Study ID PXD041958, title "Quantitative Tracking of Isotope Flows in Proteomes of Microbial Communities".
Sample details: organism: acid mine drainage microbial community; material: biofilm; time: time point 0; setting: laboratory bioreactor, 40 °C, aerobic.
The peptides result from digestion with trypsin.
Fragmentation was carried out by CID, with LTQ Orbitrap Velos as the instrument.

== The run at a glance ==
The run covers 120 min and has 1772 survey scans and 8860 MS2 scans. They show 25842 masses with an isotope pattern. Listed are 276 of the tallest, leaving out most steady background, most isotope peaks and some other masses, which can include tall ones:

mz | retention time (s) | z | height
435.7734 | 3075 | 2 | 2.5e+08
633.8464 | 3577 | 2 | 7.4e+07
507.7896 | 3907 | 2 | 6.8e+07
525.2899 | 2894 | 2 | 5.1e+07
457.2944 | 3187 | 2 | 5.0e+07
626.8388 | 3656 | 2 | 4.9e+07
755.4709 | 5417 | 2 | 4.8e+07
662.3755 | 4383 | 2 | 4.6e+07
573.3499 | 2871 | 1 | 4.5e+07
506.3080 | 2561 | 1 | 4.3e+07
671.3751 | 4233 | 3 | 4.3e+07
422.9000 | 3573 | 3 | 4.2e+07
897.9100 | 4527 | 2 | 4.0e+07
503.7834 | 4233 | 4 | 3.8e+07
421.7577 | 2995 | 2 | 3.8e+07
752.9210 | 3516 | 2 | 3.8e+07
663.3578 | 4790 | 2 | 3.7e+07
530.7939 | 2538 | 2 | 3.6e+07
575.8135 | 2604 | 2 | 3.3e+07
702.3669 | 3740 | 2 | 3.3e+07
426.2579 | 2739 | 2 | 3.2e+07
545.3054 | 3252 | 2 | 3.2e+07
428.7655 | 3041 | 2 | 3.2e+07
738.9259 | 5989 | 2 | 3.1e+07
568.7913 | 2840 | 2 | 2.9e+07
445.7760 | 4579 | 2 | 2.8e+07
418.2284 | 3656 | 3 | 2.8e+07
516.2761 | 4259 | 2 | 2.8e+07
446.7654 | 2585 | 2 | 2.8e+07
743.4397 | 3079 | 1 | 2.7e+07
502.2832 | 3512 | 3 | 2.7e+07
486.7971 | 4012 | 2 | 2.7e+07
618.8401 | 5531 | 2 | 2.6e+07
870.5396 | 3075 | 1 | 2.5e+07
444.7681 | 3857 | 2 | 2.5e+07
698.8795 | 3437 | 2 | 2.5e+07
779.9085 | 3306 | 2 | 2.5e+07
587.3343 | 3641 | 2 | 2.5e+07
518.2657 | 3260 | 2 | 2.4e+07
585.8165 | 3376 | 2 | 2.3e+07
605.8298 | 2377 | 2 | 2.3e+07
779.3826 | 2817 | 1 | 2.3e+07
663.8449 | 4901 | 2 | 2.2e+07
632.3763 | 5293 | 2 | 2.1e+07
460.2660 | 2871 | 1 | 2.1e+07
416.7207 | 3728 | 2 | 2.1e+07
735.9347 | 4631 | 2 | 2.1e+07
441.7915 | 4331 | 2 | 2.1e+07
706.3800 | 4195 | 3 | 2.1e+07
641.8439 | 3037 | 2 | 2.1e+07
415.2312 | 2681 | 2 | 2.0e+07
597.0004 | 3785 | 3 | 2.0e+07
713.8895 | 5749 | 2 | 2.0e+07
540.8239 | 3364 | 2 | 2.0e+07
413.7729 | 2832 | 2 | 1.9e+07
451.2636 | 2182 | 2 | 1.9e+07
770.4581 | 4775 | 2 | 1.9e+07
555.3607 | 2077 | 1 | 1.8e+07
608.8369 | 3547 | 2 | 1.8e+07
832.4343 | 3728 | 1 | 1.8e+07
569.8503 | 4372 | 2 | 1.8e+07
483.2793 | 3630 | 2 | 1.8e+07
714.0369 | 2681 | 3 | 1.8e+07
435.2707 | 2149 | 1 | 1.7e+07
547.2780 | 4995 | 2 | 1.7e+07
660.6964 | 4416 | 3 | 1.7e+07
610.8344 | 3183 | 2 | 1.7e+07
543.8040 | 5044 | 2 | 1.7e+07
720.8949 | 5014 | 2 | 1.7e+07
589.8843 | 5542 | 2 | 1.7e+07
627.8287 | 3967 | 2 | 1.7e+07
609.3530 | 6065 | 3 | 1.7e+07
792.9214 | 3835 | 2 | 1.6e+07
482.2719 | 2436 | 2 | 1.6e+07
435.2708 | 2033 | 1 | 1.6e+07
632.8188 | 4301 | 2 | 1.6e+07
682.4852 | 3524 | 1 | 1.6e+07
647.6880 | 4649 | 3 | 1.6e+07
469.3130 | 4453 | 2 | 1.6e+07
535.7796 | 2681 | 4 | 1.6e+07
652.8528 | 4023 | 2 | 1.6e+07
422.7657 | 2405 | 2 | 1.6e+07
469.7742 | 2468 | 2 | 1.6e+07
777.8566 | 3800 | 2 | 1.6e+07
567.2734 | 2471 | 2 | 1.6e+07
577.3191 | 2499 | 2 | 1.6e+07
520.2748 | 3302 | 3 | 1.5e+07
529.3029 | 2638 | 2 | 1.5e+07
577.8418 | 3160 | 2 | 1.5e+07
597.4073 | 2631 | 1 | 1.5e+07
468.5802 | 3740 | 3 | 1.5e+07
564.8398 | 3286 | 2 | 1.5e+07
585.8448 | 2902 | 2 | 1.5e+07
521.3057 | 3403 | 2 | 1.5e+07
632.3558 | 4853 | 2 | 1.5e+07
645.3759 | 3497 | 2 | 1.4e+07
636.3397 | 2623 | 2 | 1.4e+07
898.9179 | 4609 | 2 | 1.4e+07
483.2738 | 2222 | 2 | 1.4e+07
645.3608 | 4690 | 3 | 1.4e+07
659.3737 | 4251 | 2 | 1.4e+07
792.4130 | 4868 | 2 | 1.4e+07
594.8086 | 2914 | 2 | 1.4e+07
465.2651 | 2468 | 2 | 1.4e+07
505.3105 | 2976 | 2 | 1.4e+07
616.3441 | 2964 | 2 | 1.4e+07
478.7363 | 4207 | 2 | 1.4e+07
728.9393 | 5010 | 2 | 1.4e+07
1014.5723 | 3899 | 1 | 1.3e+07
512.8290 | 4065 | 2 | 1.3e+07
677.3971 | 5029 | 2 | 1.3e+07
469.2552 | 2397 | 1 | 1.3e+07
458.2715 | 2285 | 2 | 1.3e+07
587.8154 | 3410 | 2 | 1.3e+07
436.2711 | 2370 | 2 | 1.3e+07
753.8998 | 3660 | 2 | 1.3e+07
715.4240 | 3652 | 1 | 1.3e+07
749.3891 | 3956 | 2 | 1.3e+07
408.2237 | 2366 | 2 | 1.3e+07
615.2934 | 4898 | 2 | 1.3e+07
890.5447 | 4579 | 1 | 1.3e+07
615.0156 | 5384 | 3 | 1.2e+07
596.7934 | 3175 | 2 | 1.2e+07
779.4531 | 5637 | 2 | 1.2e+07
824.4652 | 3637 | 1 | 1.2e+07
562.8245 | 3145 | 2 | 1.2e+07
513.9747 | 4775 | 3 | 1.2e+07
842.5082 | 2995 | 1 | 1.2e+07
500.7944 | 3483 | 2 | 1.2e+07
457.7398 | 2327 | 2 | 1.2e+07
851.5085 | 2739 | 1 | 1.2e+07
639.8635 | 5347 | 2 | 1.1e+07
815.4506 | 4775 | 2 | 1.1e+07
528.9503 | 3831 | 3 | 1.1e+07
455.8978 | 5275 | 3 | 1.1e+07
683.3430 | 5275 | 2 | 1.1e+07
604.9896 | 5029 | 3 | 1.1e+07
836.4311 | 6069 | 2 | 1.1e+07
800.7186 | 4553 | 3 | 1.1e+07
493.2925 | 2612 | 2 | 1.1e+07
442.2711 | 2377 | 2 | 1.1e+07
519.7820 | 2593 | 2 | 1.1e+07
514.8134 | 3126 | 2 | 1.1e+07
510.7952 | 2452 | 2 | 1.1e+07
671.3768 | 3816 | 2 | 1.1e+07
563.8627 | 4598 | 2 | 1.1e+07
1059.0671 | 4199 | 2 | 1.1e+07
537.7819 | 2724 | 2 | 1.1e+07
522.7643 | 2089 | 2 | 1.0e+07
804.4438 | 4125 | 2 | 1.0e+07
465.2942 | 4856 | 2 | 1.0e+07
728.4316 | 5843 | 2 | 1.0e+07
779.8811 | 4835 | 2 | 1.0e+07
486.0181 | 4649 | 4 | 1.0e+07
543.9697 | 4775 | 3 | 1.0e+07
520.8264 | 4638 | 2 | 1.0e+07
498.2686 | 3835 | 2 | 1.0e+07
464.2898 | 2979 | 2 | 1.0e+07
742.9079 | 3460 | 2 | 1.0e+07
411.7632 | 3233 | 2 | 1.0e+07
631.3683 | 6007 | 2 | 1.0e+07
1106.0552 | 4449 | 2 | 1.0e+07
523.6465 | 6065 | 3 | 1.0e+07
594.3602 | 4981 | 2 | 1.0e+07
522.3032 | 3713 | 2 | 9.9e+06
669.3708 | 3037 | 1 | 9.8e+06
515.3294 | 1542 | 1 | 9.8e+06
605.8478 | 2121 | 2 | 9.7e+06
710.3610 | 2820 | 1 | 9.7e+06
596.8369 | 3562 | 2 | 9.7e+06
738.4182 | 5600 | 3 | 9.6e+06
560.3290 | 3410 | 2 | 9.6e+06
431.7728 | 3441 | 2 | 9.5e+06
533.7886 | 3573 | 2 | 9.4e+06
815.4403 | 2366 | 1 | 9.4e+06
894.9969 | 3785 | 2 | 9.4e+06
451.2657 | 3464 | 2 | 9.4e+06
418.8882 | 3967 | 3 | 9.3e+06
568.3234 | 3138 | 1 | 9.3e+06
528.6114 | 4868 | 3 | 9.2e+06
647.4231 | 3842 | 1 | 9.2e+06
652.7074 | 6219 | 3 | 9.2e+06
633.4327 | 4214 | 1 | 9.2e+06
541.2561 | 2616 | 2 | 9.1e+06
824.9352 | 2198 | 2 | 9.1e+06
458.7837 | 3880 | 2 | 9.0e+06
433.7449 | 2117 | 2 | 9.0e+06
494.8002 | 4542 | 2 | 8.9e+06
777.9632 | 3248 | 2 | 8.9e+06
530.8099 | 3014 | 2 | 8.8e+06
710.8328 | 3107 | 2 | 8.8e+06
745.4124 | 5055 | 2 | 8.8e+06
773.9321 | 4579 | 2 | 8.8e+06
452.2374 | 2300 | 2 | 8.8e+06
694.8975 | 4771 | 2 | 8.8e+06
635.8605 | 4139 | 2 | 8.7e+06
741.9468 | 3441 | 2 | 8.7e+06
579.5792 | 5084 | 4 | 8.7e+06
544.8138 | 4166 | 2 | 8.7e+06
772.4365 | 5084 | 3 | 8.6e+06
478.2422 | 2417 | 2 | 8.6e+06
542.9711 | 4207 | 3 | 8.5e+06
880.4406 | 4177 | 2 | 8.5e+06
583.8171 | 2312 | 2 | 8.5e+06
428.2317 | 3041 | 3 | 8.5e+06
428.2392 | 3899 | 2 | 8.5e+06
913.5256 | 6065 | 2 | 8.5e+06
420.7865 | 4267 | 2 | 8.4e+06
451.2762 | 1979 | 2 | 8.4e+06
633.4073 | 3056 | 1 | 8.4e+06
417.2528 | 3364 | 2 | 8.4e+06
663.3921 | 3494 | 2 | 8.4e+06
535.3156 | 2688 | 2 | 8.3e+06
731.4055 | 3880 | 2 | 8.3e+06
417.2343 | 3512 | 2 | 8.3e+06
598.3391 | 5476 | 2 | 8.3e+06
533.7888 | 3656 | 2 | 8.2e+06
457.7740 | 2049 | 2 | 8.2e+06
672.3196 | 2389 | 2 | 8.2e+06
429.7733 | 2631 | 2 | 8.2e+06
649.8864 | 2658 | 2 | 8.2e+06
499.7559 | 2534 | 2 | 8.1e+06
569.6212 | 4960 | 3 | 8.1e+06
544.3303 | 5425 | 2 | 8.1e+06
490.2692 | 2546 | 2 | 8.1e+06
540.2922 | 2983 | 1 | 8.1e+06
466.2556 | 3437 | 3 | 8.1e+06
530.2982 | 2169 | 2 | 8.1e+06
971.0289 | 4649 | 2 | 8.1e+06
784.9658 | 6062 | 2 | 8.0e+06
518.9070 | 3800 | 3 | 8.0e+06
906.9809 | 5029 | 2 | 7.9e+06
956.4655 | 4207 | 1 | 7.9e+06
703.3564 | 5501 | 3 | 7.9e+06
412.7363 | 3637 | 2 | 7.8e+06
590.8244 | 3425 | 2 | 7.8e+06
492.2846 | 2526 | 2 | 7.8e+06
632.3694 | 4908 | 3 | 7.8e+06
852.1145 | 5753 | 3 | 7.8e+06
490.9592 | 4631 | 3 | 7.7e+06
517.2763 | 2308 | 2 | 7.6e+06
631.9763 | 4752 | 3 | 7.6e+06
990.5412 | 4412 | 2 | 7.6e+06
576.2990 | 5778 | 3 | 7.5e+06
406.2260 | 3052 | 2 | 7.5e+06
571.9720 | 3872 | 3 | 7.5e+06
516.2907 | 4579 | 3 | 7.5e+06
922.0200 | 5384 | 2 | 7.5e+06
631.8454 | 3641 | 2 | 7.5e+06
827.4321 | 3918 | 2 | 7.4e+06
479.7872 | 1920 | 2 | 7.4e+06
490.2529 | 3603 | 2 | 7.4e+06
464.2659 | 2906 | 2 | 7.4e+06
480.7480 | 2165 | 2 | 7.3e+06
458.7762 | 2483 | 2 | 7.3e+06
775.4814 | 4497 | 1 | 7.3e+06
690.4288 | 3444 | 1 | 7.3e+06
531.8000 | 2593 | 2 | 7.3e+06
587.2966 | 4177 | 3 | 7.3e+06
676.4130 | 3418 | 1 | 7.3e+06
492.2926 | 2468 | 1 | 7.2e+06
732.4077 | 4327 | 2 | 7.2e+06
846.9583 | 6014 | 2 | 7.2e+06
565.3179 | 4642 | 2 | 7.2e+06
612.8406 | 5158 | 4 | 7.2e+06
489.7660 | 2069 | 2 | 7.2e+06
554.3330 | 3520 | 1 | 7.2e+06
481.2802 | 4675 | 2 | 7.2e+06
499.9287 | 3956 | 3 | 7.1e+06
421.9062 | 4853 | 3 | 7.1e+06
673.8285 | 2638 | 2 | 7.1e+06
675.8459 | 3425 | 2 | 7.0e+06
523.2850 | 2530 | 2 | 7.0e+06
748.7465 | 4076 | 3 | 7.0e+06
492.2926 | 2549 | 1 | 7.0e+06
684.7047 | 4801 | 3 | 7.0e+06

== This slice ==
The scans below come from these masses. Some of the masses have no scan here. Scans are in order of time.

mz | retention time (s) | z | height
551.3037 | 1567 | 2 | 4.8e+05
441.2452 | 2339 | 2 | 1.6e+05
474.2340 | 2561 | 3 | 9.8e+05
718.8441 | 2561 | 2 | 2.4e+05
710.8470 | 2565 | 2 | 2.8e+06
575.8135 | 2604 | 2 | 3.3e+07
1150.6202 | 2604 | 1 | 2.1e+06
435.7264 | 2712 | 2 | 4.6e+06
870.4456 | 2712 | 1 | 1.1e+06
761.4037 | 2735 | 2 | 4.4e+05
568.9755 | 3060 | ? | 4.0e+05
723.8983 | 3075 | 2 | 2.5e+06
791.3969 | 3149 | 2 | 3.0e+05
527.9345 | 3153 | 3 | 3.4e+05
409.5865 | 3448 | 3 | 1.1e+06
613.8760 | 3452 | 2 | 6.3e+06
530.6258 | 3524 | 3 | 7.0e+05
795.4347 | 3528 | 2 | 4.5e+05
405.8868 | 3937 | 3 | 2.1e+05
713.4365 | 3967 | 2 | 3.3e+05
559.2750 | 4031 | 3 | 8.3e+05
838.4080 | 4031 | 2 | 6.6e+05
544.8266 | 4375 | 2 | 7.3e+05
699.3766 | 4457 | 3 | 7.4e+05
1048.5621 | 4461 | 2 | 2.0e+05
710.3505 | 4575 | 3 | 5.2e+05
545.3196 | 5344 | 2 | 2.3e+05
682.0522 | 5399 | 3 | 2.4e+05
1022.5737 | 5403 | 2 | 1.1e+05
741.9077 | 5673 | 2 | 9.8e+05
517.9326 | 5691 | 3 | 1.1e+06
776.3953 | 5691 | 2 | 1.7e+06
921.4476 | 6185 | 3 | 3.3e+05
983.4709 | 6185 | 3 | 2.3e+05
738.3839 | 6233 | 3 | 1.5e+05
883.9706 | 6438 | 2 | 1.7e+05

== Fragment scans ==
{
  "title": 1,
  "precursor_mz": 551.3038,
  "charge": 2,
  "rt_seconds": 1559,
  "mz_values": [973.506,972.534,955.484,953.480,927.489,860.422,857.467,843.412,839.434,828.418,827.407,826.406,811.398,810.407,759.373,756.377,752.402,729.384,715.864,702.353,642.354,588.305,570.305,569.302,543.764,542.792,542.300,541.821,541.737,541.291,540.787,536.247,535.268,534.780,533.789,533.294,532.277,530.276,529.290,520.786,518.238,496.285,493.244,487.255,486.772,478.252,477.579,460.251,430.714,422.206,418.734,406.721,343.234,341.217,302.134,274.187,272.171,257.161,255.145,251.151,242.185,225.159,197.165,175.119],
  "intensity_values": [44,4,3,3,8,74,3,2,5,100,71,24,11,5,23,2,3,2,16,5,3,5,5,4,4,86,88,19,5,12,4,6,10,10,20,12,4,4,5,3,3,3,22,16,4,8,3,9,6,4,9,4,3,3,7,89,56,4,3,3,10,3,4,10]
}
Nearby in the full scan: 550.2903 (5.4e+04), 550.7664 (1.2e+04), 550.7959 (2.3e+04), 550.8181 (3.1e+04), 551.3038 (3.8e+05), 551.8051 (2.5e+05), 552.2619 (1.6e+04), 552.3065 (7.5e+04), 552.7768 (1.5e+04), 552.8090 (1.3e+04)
Marked peaks: 175.119 (y1), 274.187 (y2), 460.251 (y4), 588.305 (y5), 702.353 (y6), 759.373 (y7), 860.422 (y8), 430.714 (y8^2), 973.506 (y9), 487.255 (y9^2), 242.185 (b2), 343.234 (b3), 642.354 (b6), 828.418 (b8), 927.489 (b9), 257.161 (y2-NH3), 570.305 (y5-H2O), 478.252 (y9-H2O^2), 225.159 (b2-NH3), 496.285 (b5-H2O), 810.407 (b8-H2O), 811.398 (b8-NH3), 542.300 (precursor-H2O^2), 542.792 (precursor-NH3^2)
Peptide candidates:
* KLTGNQGEVR: 99%

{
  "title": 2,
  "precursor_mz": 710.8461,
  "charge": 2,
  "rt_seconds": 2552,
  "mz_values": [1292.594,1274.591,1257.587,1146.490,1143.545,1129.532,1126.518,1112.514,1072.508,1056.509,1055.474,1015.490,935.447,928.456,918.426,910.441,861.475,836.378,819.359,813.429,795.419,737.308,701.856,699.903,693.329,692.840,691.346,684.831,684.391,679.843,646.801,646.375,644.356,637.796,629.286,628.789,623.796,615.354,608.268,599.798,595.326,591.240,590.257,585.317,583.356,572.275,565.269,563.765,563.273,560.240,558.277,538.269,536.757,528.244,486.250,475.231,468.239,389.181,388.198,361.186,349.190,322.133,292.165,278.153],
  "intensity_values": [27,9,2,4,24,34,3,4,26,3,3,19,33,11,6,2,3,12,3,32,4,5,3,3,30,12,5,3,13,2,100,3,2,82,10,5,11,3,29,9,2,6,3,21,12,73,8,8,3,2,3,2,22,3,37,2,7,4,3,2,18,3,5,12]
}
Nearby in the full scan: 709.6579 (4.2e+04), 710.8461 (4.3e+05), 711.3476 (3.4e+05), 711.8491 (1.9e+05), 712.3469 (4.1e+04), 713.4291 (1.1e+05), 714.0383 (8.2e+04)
Marked peaks: 278.153 (y2), 349.190 (y3), 486.250 (y4), 585.317 (y5), 684.391 (y6), 813.429 (y7), 928.456 (y8), 1015.490 (y9), 1129.532 (y10), 565.269 (y10^2), 1292.594 (y11), 646.801 (y11^2), 292.165 (b2), 608.268 (b5), 737.308 (b6), 836.378 (b7), 935.447 (b8), 1072.508 (b9), 536.757 (b9^2), 1143.545 (b10), 572.275 (b10^2), 1274.591 (b11), 637.796 (b11^2), 468.239 (y4-H2O), 795.419 (y7-H2O), 910.441 (y8-H2O), 1112.514 (y10-NH3), 388.198 (b3-H2O), 389.181 (b3-NH3), 475.231 (b4-H2O), 590.257 (b5-H2O), 591.240 (b5-NH3), 819.359 (b7-NH3), 918.426 (b8-NH3), 1055.474 (b9-NH3), 528.244 (b9-NH3^2), 1126.518 (b10-NH3), 563.273 (b10-H2O^2), 563.765 (b10-NH3^2), 628.789 (b11-H2O^2), 629.286 (b11-NH3^2)
Peptide candidates:
* KYNSDEVVHAMK: 99%

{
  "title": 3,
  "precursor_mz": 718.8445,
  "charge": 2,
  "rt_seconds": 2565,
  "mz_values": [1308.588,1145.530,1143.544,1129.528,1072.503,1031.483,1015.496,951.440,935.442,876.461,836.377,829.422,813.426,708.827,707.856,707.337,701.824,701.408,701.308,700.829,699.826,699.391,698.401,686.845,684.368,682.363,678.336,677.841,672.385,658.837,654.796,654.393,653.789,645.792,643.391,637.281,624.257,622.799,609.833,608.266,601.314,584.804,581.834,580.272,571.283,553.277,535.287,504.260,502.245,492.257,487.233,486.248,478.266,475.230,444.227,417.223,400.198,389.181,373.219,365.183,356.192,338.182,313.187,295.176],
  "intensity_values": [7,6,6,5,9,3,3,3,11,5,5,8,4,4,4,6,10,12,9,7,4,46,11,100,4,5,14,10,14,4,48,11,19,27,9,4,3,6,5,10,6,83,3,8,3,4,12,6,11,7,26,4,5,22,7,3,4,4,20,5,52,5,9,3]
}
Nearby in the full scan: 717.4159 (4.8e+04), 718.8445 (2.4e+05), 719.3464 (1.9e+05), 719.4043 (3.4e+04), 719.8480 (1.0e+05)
Relative to scan 2, this peptide measures about 16.00 Da heavier. The peaks in common include that scan's b5, b7, b8, b9 and b10. Shifted by that mass, divided by the ion's charge: that scan's b11^2 to 645.792, y3 to 365.183, y4 to 502.245, y5 to 601.314, y7 to 829.422.
Marked peaks: 365.183 (y3), 502.245 (y4), 601.314 (y5), 829.422 (y7), 1031.483 (y9), 1145.530 (y10), 1308.588 (y11), 654.796 (y11^2), 608.266 (b5), 836.377 (b7), 935.442 (b8), 1072.503 (b9), 1143.544 (b10), 645.792 (b11^2), 622.799 (y11-CH4SO^2), 389.181 (b3-NH3), 475.230 (b4-H2O), 637.281 (b11-NH3^2), 580.272 (a5), 686.845 (precursor-CH4SO^2)
Peptide candidates:
* KYNSDEVVHAM[+15.9949]K: 99%

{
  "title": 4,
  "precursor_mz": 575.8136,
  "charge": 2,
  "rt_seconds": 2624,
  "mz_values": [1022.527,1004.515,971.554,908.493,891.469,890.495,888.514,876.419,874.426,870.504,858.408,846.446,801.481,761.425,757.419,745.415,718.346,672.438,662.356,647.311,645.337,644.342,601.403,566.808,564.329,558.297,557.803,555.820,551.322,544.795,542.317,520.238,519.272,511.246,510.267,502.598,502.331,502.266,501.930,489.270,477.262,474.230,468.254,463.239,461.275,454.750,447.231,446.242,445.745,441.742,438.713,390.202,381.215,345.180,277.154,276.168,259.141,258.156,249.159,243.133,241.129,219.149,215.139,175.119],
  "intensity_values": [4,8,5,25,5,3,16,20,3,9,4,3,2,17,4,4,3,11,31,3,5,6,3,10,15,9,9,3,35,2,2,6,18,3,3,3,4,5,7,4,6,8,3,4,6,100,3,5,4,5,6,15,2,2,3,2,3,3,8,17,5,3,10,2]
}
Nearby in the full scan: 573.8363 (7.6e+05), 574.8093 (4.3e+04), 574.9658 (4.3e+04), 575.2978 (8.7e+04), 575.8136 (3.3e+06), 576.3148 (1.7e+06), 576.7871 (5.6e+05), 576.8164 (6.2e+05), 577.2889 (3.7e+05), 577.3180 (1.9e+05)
Marked peaks: 662.356 (y6), 761.425 (y7), 381.215 (y7^2), 908.493 (y8), 454.750 (y8^2), 519.272 (y9^2), 243.133 (b2), 390.202 (b3), 489.270 (b4), 846.446 (b7), 1004.515 (b9), 644.342 (y6-H2O), 891.469 (y8-NH3), 445.745 (y8-H2O^2), 446.242 (y8-NH3^2), 510.267 (y9-H2O^2), 558.297 (b5-H2O), 215.139 (a2), 461.275 (a4), 566.808 (precursor-H2O^2)
Peptide candidates:
* IEFVSNRGTK: 99%

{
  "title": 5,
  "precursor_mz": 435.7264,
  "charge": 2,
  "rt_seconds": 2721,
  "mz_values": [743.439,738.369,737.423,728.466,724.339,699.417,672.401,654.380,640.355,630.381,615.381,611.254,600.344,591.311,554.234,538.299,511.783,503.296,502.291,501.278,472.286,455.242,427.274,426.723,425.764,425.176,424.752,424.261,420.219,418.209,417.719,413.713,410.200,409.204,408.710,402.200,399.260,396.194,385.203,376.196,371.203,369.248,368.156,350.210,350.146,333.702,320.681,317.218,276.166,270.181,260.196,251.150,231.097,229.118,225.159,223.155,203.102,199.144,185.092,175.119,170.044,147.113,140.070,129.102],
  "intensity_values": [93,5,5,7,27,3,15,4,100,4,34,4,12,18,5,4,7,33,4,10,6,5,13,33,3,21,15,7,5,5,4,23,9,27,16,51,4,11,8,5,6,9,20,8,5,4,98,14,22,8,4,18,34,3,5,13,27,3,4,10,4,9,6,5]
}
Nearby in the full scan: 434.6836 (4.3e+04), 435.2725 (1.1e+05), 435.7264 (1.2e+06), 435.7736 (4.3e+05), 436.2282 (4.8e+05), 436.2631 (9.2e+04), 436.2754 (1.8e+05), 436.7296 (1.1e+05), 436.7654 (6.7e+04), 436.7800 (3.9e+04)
Marked peaks: 147.113 (y1), 260.196 (y2), 317.218 (y3), 503.296 (y4), 640.355 (y5), 320.681 (y5^2), 385.203 (y6^2), 231.097 (b2), 368.156 (b3), 554.234 (b4), 611.254 (b5), 724.339 (b6), 129.102 (y1-H2O), 376.196 (y6-H2O^2), 350.146 (b3-H2O), 203.102 (a2), 426.723 (precursor-H2O^2)
Peptide candidates:
* TEHWGIK: 99%

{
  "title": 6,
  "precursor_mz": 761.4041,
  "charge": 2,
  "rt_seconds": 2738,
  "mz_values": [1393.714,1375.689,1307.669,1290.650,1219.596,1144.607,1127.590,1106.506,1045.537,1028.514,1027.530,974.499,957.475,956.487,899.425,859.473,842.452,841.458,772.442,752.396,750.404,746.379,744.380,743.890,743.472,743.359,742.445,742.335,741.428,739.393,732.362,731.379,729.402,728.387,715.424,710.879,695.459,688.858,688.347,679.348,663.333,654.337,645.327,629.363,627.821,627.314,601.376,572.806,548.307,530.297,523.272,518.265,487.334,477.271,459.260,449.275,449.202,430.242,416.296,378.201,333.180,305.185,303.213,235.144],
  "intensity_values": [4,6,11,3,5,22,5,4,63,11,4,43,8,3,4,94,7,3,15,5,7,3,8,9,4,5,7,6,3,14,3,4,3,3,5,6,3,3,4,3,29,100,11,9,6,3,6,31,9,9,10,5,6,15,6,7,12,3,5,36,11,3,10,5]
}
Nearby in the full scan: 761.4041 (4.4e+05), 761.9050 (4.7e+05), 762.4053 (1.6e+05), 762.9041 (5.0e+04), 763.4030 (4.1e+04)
Marked peaks: 303.213 (y2), 416.296 (y3), 487.334 (y4), 601.376 (y5), 715.424 (y6), 772.442 (y7), 859.473 (y8), 430.242 (y8^2), 974.499 (y9), 1045.537 (y10), 523.272 (y10^2), 1144.607 (y11), 572.806 (y11^2), 1307.669 (y12), 654.337 (y12^2), 710.879 (y13^2), 378.201 (b3), 477.271 (b4), 548.307 (b5), 663.333 (b6), 1106.506 (b11), 1219.596 (b12), 1375.689 (b13), 688.347 (b13^2), 841.458 (y8-H2O), 842.452 (y8-NH3), 956.487 (y9-H2O), 957.475 (y9-NH3), 1027.530 (y10-H2O), 1028.514 (y10-NH3), 1290.650 (y12-NH3), 459.260 (b4-H2O), 530.297 (b5-H2O), 645.327 (b6-H2O), 732.362 (b7-H2O), 679.348 (b13-H2O^2), 449.275 (a4), 752.396 (precursor-H2O^2), 449.202 (int YVAD)
Peptide candidates:
* TLYVADSGNNAIRK: 99%

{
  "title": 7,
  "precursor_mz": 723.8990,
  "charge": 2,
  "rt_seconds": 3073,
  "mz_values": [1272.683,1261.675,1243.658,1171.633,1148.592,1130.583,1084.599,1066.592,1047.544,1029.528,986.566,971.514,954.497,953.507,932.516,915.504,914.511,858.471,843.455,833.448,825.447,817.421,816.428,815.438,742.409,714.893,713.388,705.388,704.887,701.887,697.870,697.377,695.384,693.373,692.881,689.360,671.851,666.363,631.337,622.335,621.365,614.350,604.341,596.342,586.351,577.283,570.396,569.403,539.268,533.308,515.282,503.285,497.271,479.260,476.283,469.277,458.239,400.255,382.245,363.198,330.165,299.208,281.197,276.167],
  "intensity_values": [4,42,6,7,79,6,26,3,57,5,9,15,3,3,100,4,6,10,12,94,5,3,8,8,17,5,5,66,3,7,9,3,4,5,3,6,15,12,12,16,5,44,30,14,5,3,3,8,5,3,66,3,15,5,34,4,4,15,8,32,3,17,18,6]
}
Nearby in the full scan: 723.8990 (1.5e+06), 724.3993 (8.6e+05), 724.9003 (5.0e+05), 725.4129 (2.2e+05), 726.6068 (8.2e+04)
Marked peaks: 276.167 (y2), 363.198 (y3), 476.283 (y4), 604.341 (y5), 705.388 (y6), 833.448 (y7), 932.516 (y8), 1047.544 (y9), 1148.592 (y10), 1261.675 (y11), 631.337 (y11^2), 695.384 (y12^2), 299.208 (b3), 400.255 (b4), 515.282 (b5), 614.350 (b6), 742.409 (b7), 843.455 (b8), 971.514 (b9), 1084.599 (b10), 1171.633 (b11), 1272.683 (b12), 815.438 (y7-H2O), 816.428 (y7-NH3), 914.511 (y8-H2O), 1029.528 (y9-H2O), 1130.583 (y10-H2O), 1243.658 (y11-H2O), 622.335 (y11-H2O^2), 281.197 (b3-H2O), 382.245 (b4-H2O), 497.271 (b5-H2O), 596.342 (b6-H2O), 825.447 (b8-H2O), 953.507 (b9-H2O), 954.497 (b9-NH3), 1066.592 (b10-H2O), 714.893 (precursor-H2O^2), 330.165 (int LTD)
Peptide candidates:
* GKLTDVQTQLSTR: 99%

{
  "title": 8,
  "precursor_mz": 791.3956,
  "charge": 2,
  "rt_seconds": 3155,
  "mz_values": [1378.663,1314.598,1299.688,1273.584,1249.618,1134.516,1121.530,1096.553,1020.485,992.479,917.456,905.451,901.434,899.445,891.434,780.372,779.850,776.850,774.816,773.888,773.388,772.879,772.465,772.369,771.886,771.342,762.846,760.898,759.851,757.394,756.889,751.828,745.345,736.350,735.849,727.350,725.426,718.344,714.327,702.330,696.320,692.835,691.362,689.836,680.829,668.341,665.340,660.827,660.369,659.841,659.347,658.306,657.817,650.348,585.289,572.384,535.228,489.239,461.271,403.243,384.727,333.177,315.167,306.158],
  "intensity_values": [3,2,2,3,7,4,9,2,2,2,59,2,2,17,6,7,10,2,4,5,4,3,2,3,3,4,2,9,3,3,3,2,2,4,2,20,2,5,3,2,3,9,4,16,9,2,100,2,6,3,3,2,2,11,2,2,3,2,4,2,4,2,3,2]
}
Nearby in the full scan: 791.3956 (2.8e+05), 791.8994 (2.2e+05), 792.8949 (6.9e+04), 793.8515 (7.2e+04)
Marked peaks: 333.177 (y3), 461.271 (y4), 691.362 (y6), 917.456 (y8), 403.243 (b3), 665.340 (b5), 891.434 (b7), 992.479 (b8), 1121.530 (b9), 1249.618 (b10), 1378.663 (b11), 689.836 (b11^2), 718.344 (b12^2), 315.167 (y3-H2O), 899.445 (y8-H2O), 680.829 (b11-H2O^2), 585.289 (int PETEK), 714.327 (int PETEKE)
Peptide candidates:
* VFRFDPETEKEGK: 99%

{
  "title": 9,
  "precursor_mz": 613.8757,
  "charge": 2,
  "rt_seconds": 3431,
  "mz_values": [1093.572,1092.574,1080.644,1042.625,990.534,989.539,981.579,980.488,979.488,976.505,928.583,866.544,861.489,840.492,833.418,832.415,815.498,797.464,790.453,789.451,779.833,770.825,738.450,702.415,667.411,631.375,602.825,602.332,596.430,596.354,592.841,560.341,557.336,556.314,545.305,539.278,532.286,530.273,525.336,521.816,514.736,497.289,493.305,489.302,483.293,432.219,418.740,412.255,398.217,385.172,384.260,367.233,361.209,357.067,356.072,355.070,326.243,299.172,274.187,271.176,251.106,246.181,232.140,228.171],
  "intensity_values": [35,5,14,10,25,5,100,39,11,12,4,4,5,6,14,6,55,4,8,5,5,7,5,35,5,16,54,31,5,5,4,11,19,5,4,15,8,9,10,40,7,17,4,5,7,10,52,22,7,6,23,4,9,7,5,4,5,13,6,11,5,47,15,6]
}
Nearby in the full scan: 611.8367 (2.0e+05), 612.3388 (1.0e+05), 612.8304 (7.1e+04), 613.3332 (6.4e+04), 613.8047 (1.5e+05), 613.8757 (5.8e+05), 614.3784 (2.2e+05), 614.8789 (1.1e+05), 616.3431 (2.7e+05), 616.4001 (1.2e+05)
Marked peaks: 246.181 (y2), 361.209 (y3), 489.302 (y4), 560.341 (y5), 631.375 (y6), 702.415 (y7), 815.498 (y8), 928.583 (y9), 493.305 (y10^2), 1042.625 (y11), 521.816 (y11^2), 557.336 (y12^2), 299.172 (b4), 412.255 (b5), 525.336 (b6), 667.411 (b8), 738.450 (b9), 866.544 (b10), 981.579 (b11), 1080.644 (b12), 228.171 (y2-H2O), 271.176 (a4), 384.260 (a5)
Peptide candidates:
* IAGGIIAAAKDVK: 99%

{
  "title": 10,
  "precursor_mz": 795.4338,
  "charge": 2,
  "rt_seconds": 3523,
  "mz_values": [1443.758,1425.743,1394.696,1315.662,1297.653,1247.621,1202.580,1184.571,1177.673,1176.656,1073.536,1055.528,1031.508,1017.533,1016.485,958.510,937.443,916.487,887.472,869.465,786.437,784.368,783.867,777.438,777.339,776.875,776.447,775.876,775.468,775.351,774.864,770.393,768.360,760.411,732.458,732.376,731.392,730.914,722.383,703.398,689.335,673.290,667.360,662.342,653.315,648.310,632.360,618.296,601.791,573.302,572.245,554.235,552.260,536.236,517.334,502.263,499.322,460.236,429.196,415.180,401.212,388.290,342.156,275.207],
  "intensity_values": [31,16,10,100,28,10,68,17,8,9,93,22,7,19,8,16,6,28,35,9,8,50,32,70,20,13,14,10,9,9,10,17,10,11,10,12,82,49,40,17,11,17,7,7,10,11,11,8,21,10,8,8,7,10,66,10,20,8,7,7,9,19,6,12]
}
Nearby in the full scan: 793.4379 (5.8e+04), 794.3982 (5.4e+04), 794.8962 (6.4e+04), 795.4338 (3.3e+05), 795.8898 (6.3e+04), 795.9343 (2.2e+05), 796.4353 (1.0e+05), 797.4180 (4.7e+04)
Marked peaks: 275.207 (y2), 388.290 (y3), 517.334 (y4), 632.360 (y5), 703.398 (y6), 1176.656 (y11), 730.914 (y14^2), 618.296 (b6), 689.335 (b7), 887.472 (b9), 958.510 (b10), 1073.536 (b11), 1202.580 (b12), 601.791 (b12^2), 1315.662 (b13), 1443.758 (b14), 722.383 (b14^2), 499.322 (y4-H2O), 770.393 (b8-H2O), 869.465 (b9-H2O), 1055.528 (b11-H2O), 1184.571 (b12-H2O), 1297.653 (b13-H2O), 1425.743 (b14-H2O), 786.437 (precursor-H2O^2), 415.180 (int VADE), 429.196 (int ADEI)
Peptide candidates:
* EAGRGFAVVADEIKK: 99%

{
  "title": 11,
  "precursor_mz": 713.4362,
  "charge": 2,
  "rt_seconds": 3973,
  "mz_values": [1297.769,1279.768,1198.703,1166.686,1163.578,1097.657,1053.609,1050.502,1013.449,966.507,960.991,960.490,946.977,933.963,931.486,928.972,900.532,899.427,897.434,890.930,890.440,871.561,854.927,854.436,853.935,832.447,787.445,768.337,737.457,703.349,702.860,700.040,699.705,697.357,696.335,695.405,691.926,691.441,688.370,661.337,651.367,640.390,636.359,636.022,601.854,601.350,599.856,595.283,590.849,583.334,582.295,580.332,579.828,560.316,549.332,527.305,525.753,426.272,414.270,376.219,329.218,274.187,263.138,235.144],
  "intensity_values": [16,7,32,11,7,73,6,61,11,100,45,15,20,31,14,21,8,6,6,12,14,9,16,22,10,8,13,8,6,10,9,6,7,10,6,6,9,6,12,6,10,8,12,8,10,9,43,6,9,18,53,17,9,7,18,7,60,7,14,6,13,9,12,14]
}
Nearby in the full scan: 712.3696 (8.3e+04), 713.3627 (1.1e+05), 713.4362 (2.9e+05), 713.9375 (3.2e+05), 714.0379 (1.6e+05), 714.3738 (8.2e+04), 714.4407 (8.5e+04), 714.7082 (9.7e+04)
Marked peaks: 871.561 (y9), 1097.657 (y11), 549.332 (y11^2), 1198.703 (y12), 599.856 (y12^2), 1297.769 (y13), 329.218 (b3), 426.272 (b4), 1053.609 (b11), 527.305 (b11^2), 1166.686 (b12), 1279.768 (b13), 640.390 (b13^2), 590.849 (y12-H2O^2)
Peptide candidates:
* KVTPETGAVVAILK: 99%

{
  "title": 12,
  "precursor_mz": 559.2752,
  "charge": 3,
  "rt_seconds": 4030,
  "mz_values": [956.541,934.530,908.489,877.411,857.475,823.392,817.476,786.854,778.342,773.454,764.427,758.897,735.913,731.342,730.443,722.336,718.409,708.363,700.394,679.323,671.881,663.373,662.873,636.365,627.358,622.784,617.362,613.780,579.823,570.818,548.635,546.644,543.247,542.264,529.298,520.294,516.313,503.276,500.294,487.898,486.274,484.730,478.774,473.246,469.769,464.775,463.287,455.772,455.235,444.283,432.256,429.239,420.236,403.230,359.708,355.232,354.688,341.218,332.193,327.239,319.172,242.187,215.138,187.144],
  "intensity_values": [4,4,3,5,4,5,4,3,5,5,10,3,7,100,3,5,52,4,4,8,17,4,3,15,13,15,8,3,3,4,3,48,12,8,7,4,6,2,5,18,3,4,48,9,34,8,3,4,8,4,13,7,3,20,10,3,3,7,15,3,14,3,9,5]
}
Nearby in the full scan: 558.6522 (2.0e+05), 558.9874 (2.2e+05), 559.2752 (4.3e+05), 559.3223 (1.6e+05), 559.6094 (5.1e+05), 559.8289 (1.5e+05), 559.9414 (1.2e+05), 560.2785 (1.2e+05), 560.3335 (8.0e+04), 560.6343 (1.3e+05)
Marked peaks: 319.172 (y3), 432.256 (y4), 708.363 (y6), 354.688 (y6^2), 823.392 (y7), 731.342 (y13^2), 487.898 (y13^3), 215.138 (b2), 484.730 (b9^2), 622.784 (b11^2), 679.323 (b12^2), 722.336 (y13-H2O^2), 613.780 (b11-H2O^2), 187.144 (a2)
Peptide candidates:
* ITPSHSMVDFEIGSR: 90%

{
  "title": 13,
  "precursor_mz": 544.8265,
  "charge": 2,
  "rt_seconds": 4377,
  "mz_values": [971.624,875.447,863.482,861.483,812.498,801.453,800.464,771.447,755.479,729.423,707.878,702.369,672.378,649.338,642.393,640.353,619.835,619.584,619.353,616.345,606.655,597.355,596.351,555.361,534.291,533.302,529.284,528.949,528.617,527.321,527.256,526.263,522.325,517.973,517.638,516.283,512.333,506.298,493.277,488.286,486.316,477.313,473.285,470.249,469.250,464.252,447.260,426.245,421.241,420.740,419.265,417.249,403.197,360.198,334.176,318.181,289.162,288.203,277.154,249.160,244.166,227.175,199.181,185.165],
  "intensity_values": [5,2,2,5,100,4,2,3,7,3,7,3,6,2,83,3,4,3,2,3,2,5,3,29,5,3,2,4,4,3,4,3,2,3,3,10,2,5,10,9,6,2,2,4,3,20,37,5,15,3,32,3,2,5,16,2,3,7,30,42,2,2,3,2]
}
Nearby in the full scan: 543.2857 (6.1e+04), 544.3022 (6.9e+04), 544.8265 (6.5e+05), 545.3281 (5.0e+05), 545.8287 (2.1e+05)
Marked peaks: 288.203 (y2), 555.361 (y5), 642.393 (y6), 755.479 (y7), 812.498 (y8), 488.286 (y9^2), 277.154 (b2), 334.176 (b3), 447.260 (b4), 534.291 (b5), 801.453 (b8), 516.283 (b5-H2O), 249.160 (a2), 419.265 (a4), 506.298 (a5)
Peptide candidates:
* LYGISPAVLR: 99%

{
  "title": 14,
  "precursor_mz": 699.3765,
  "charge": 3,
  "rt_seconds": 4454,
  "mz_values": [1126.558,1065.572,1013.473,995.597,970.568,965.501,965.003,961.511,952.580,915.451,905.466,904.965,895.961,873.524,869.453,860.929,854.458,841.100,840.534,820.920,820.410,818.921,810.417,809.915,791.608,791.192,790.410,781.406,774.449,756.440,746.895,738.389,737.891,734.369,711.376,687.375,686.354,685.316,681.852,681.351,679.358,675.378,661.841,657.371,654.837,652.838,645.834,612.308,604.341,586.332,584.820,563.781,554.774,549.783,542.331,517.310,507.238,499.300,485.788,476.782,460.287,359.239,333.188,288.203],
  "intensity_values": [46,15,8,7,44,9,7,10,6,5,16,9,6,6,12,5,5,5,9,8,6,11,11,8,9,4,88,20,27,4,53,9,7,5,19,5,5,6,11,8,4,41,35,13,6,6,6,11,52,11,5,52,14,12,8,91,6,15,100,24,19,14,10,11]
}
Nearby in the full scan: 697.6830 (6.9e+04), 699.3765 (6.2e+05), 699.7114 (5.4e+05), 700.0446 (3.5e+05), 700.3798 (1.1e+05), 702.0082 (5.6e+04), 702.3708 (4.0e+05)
Marked peaks: 288.203 (y2), 359.239 (y3), 460.287 (y4), 517.310 (y5), 604.341 (y6), 675.378 (y7), 774.449 (y8), 970.568 (y10), 485.788 (y10^2), 542.331 (y11^2), 1013.473 (b10), 507.238 (b10^2), 1126.558 (b11), 563.781 (b11^2), 612.308 (b12^2), 661.841 (b13^2), 711.376 (b14^2), 746.895 (b15^2), 790.410 (b16^2), 818.921 (b17^2), 869.453 (b18^2), 904.965 (b19^2), 961.511 (b20^2), 499.300 (y5-H2O), 586.332 (y6-H2O), 657.371 (y7-H2O), 756.440 (y8-H2O), 476.782 (y10-H2O^2), 554.774 (b11-H2O^2), 652.838 (b13-H2O^2), 737.891 (b15-H2O^2), 781.406 (b16-H2O^2), 809.915 (b17-H2O^2), 895.961 (b19-H2O^2), 738.389 (b15-H2O^2+i), 810.417 (b17-H2O^2+i), 905.466 (b19^2+i)
Peptide candidates:
* VSDLMHTGTALPVVASGTALR: 99%

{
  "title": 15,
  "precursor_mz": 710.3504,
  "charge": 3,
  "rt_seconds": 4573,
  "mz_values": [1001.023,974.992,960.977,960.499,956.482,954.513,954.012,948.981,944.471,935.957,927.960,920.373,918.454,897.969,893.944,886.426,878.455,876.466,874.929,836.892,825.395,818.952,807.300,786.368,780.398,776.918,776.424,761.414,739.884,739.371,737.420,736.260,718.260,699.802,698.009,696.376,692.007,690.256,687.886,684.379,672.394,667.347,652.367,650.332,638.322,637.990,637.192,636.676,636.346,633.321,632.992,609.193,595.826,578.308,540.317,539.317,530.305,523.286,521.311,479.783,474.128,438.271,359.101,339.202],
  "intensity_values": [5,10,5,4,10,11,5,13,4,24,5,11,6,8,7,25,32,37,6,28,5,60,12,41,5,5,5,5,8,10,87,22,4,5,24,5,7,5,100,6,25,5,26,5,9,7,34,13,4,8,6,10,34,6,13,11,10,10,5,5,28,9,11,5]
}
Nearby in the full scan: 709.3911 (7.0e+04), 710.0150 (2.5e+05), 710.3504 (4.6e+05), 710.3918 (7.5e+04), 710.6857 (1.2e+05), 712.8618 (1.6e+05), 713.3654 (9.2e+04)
Marked peaks: 672.394 (y6), 479.783 (y9^2), 530.305 (y10^2), 595.826 (y11^2), 652.367 (y12^2), 687.886 (y13^2), 737.420 (y14^2), 818.952 (y15^2), 876.466 (y16^2), 956.482 (y18^2), 637.990 (y18^3), 359.101 (b4-H2O), 474.128 (b5-H2O), 637.192 (b6-H2O), 736.260 (b7-H2O), 807.300 (b8-H2O), 920.373 (b9-H2O), 638.322 (y18^3+i)
Peptide candidates:
* ESGCDYVAIMTASKPSLVEK picked at isotope +1: 99%

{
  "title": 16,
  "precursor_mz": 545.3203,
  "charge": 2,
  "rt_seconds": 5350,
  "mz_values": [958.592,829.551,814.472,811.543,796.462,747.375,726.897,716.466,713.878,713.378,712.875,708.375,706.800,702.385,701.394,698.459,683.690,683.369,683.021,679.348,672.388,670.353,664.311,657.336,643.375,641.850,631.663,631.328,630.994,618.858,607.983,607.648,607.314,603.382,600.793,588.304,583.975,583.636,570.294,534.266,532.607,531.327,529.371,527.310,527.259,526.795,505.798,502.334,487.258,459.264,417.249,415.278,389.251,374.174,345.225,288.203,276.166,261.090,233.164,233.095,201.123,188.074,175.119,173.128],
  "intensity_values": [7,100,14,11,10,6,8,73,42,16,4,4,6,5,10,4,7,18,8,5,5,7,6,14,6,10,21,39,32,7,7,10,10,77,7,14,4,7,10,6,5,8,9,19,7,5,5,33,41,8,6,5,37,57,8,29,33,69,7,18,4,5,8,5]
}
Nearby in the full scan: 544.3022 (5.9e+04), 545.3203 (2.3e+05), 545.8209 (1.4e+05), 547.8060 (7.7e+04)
Marked peaks: 175.119 (y1), 276.166 (y2), 389.251 (y3), 502.334 (y4), 603.382 (y5), 716.466 (y6), 829.551 (y7), 415.278 (y7^2), 958.592 (y8), 261.090 (b2), 374.174 (b3), 487.258 (b4), 588.304 (b5), 701.394 (b6), 814.472 (b7), 698.459 (y6-H2O), 811.543 (y7-H2O), 570.294 (b5-H2O), 796.462 (b7-H2O), 233.095 (a2), 459.264 (a4)
Peptide candidates:
* MQ[+0.9840]ILTILTR: 98%

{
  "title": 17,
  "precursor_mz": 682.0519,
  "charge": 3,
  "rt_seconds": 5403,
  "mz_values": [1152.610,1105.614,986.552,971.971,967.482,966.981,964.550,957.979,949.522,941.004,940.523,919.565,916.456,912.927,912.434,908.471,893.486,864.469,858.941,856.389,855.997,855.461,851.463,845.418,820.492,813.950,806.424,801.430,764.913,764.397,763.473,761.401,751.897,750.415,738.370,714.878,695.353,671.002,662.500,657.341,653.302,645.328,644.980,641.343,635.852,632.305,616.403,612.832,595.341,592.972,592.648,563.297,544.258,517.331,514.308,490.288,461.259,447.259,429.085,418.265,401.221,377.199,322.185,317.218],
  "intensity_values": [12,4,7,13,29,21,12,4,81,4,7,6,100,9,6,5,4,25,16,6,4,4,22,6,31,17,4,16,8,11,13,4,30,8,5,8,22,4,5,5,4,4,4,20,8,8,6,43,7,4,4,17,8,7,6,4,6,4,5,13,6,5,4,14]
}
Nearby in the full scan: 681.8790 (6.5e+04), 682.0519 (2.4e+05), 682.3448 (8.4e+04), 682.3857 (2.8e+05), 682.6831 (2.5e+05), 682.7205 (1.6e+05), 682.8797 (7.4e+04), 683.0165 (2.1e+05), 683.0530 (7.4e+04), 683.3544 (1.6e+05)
Marked peaks: 317.218 (y3), 418.265 (y4), 517.331 (y5), 616.403 (y6), 763.473 (y7), 820.492 (y8), 919.565 (y9), 563.297 (b11^2), 612.832 (b12^2), 641.343 (b13^2), 714.878 (b14^2), 813.950 (b16^2), 864.469 (b17^2), 949.522 (b19^2), 851.463 (b8-NH3), 461.259 (b9-H2O^2), 855.461 (b17-H2O^2), 940.523 (b19-H2O^2), 941.004 (b19-NH3^2), 447.259 (int FVVT)
Peptide candidates:
* RVDLPSLSAGEVGFVVTGIK: 90%

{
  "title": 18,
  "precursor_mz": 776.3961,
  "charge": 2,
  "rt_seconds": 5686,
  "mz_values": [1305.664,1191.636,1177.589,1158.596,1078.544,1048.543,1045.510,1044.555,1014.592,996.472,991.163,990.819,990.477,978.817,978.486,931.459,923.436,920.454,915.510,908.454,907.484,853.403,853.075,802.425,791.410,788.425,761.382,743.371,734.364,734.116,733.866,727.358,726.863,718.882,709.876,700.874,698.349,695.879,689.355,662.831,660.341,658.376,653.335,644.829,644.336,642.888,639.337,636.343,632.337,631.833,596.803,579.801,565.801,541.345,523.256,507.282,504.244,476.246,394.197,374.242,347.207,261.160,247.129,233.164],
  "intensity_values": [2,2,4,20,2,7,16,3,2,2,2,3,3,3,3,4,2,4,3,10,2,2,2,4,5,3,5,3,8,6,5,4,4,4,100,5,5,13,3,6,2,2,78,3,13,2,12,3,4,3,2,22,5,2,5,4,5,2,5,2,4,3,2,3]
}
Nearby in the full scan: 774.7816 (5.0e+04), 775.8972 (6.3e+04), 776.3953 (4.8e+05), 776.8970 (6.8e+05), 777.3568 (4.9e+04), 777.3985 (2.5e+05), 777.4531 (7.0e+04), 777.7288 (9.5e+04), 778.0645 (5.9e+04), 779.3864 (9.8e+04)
Marked peaks: 247.129 (y2), 394.197 (y3), 507.282 (y4), 644.336 (y5), 791.410 (y6), 920.454 (y7), 1048.543 (y8), 1177.589 (y9), 662.831 (y10^2), 698.349 (y11^2), 726.863 (y12^2), 504.244 (b5), 632.337 (b6), 761.382 (b7), 908.454 (b8), 1045.510 (b9), 523.256 (b9^2), 1158.596 (b10), 579.801 (b10^2), 1305.664 (b11), 653.335 (b11^2), 709.876 (b12^2), 743.371 (b7-H2O), 644.829 (b11-NH3^2), 700.874 (b12-H2O^2), 233.164 (int LF-CO), 261.160 (int LF), 374.242 (int LFL), 727.358 (y12^2+i)
Peptide candidates:
* VGAFEKEFHLFLD: 99%

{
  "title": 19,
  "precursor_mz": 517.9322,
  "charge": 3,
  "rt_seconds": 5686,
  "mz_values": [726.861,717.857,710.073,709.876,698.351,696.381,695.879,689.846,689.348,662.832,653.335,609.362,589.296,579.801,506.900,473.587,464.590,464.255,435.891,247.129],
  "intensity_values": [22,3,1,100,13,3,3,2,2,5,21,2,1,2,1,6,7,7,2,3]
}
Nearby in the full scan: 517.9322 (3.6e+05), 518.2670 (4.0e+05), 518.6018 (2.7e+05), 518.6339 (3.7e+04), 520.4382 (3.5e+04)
Same neutral mass as scan 18, at another charge and at about the same time. Shared peaks include that scan's b10^2, b11^2, b12^2, y2, y10^2, y11^2 and y12^2.
Marked peaks: 247.129 (y2), 589.296 (y9^2), 662.832 (y10^2), 698.351 (y11^2), 726.861 (y12^2), 579.801 (b10^2), 653.335 (b11^2), 709.876 (b12^2), 689.348 (y11-H2O^2), 717.857 (y12-H2O^2), 689.846 (y11-H2O^2+i)
Peptide candidates:
* VGAFEKEFHLFLD: 99%

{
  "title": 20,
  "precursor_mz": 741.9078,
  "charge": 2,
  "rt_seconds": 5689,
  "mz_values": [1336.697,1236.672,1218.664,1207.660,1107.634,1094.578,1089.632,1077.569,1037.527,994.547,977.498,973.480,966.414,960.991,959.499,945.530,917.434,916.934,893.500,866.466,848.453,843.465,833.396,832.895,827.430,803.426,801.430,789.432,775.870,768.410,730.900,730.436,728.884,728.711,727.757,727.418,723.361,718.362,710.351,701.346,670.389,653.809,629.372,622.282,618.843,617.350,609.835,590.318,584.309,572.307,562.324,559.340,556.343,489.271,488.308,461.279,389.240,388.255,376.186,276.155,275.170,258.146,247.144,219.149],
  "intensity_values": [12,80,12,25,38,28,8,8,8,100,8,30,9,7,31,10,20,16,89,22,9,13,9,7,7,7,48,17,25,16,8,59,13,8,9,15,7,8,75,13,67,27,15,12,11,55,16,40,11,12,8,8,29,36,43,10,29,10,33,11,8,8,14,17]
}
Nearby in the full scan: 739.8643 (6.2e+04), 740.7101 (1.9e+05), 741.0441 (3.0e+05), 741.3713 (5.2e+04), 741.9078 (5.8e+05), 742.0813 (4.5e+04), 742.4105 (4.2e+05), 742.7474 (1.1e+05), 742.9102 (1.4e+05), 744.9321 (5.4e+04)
Marked peaks: 276.155 (y2), 389.240 (y3), 488.308 (y4), 617.350 (y5), 730.436 (y6), 893.500 (y7), 994.547 (y8), 1107.634 (y9), 1236.672 (y10), 618.843 (y10^2), 247.144 (b2), 376.186 (b3), 489.271 (b4), 590.318 (b5), 866.466 (b7), 1094.578 (b9), 1207.660 (b10), 1336.697 (b11), 258.146 (y2-H2O), 1218.664 (y10-H2O), 609.835 (y10-H2O^2), 572.307 (b5-H2O), 848.453 (b7-H2O), 977.498 (b8-H2O), 219.149 (a2), 461.279 (a4), 562.324 (a5)
Peptide candidates:
* FVELTYLEVLEK: 99%

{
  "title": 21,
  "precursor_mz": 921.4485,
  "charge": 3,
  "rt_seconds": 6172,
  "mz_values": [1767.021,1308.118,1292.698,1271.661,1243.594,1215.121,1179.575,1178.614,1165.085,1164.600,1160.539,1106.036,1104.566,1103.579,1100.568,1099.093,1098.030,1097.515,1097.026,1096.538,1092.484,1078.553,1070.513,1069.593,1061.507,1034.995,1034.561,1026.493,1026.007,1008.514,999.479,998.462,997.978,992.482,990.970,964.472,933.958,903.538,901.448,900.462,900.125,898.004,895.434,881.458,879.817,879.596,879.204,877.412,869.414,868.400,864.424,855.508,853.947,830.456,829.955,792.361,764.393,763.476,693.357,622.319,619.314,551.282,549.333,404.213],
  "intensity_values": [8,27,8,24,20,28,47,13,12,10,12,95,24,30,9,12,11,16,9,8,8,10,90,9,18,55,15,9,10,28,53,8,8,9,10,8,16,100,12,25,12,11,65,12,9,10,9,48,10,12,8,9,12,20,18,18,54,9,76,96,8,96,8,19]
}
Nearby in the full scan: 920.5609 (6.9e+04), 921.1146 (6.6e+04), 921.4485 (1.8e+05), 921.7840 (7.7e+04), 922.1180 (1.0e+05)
Marked peaks: 404.213 (y3), 551.282 (y4), 622.319 (y5), 693.357 (y6), 764.393 (y7), 895.434 (y8), 1008.514 (y9), 1178.614 (y11), 992.482 (b9), 792.361 (b14^2), 877.412 (b16^2), 933.958 (b17^2), 999.479 (b18^2), 1034.995 (b19^2), 1070.513 (b20^2), 1106.036 (b21^2), 1179.575 (b22^2), 1243.594 (b23^2), 1308.118 (b24^2), 1104.566 (y10-NH3), 1098.030 (y20-NH3^2), 990.970 (b18-NH3^2), 1061.507 (b20-H2O^2), 1097.026 (b21-H2O^2), 1097.515 (b21-NH3^2)
Peptide candidates:
* SEIGYTGQRPMEYAGLIMAAAFQEK picked at isotope +1: 90%

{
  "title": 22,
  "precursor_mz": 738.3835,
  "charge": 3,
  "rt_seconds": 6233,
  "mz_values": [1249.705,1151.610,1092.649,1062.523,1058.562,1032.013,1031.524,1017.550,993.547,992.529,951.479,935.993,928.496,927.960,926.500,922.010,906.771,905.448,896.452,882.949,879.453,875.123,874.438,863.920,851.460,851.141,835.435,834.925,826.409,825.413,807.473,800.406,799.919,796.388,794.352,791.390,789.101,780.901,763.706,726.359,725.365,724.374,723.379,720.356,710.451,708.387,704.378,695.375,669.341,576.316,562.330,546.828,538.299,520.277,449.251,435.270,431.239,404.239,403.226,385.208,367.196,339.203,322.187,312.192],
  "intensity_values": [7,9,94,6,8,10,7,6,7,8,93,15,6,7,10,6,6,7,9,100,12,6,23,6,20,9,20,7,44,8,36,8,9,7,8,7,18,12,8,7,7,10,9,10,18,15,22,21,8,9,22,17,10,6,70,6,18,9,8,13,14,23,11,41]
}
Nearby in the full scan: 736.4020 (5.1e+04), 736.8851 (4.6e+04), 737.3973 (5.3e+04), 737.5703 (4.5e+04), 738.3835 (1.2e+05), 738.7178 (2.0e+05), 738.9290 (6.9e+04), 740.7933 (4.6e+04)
Marked peaks: 312.192 (y3), 449.251 (y4), 562.330 (y5), 1062.523 (y10), 879.453 (y16^2), 935.993 (y17^2), 992.529 (y18^2), 1151.610 (b10), 576.316 (b10^2), 669.341 (b12^2), 826.409 (b15^2), 882.949 (b16^2), 951.479 (b17^2), 431.239 (y4-H2O), 874.438 (b16-NH3^2), 322.187 (int HAI)
Peptide candidates:
* NDILNLFHAIGEENAIHPPV: 90%

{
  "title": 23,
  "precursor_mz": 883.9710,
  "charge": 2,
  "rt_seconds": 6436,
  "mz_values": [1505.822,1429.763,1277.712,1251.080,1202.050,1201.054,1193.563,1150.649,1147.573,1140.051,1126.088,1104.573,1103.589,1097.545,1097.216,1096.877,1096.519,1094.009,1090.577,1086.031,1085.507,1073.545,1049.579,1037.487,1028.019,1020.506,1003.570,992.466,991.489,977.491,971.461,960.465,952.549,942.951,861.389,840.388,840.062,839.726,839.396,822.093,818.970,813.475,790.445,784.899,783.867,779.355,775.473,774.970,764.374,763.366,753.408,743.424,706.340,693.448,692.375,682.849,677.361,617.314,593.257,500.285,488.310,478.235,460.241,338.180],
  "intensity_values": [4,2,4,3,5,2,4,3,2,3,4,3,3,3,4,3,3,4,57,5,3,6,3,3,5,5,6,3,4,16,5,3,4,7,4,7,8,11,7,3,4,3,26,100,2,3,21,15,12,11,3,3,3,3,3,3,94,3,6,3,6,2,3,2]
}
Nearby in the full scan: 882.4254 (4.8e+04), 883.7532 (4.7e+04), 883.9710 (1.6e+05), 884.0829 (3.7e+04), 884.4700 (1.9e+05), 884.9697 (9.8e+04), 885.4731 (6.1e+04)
Marked peaks: 338.180 (y2), 677.361 (y5), 790.445 (y6), 1003.570 (y8), 784.899 (y13^2), 617.314 (b6), 764.374 (b7), 977.491 (b9), 1090.577 (b10), 1429.763 (b13), 861.389 (b8-NH3), 960.465 (b9-NH3), 1073.545 (b10-NH3)
Peptide candidates:
* VVPFCAFNVIPELYR: 75%

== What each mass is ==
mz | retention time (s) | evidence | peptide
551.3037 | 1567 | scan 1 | KLTGNQGEVR
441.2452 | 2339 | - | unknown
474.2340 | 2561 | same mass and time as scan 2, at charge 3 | KYNSDEVVHAMK
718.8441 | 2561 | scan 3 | KYNSDEVVHAM[+15.9949]K
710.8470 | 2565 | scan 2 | KYNSDEVVHAMK
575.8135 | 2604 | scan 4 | IEFVSNRGTK
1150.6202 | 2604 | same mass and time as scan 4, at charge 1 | IEFVSNRGTK
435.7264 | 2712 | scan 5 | TEHWGIK
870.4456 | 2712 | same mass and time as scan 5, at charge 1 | TEHWGIK
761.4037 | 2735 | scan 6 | TLYVADSGNNAIRK
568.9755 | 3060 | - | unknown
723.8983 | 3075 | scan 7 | GKLTDVQTQLSTR
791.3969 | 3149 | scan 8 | VFRFDPETEKEGK
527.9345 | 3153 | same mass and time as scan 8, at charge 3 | VFRFDPETEKEGK
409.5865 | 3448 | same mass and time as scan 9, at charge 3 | IAGGIIAAAKDVK
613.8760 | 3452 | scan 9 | IAGGIIAAAKDVK
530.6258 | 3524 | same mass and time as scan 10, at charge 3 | EAGRGFAVVADEIKK
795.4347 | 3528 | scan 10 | EAGRGFAVVADEIKK
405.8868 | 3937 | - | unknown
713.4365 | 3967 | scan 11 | KVTPETGAVVAILK
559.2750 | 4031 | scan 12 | ITPSHSMVDFEIGSR
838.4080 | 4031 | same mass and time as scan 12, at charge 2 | ITPSHSMVDFEIGSR
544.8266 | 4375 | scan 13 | LYGISPAVLR
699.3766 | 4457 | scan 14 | VSDLMHTGTALPVVASGTALR
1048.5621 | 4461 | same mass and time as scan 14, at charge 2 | VSDLMHTGTALPVVASGTALR
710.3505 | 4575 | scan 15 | ESGCDYVAIMTASKPSLVEK picked at isotope +1
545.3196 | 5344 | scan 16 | MQ[+0.9840]ILTILTR
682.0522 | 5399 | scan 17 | RVDLPSLSAGEVGFVVTGIK
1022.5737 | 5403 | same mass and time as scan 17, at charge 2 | RVDLPSLSAGEVGFVVTGIK
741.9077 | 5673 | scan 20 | FVELTYLEVLEK
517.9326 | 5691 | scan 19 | VGAFEKEFHLFLD
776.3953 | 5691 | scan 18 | VGAFEKEFHLFLD
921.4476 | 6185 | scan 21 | SEIGYTGQRPMEYAGLIMAAAFQEK picked at isotope +1
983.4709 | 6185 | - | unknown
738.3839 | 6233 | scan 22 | NDILNLFHAIGEENAIHPPV
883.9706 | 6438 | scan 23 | VVPFCAFNVIPELYR (uncertain)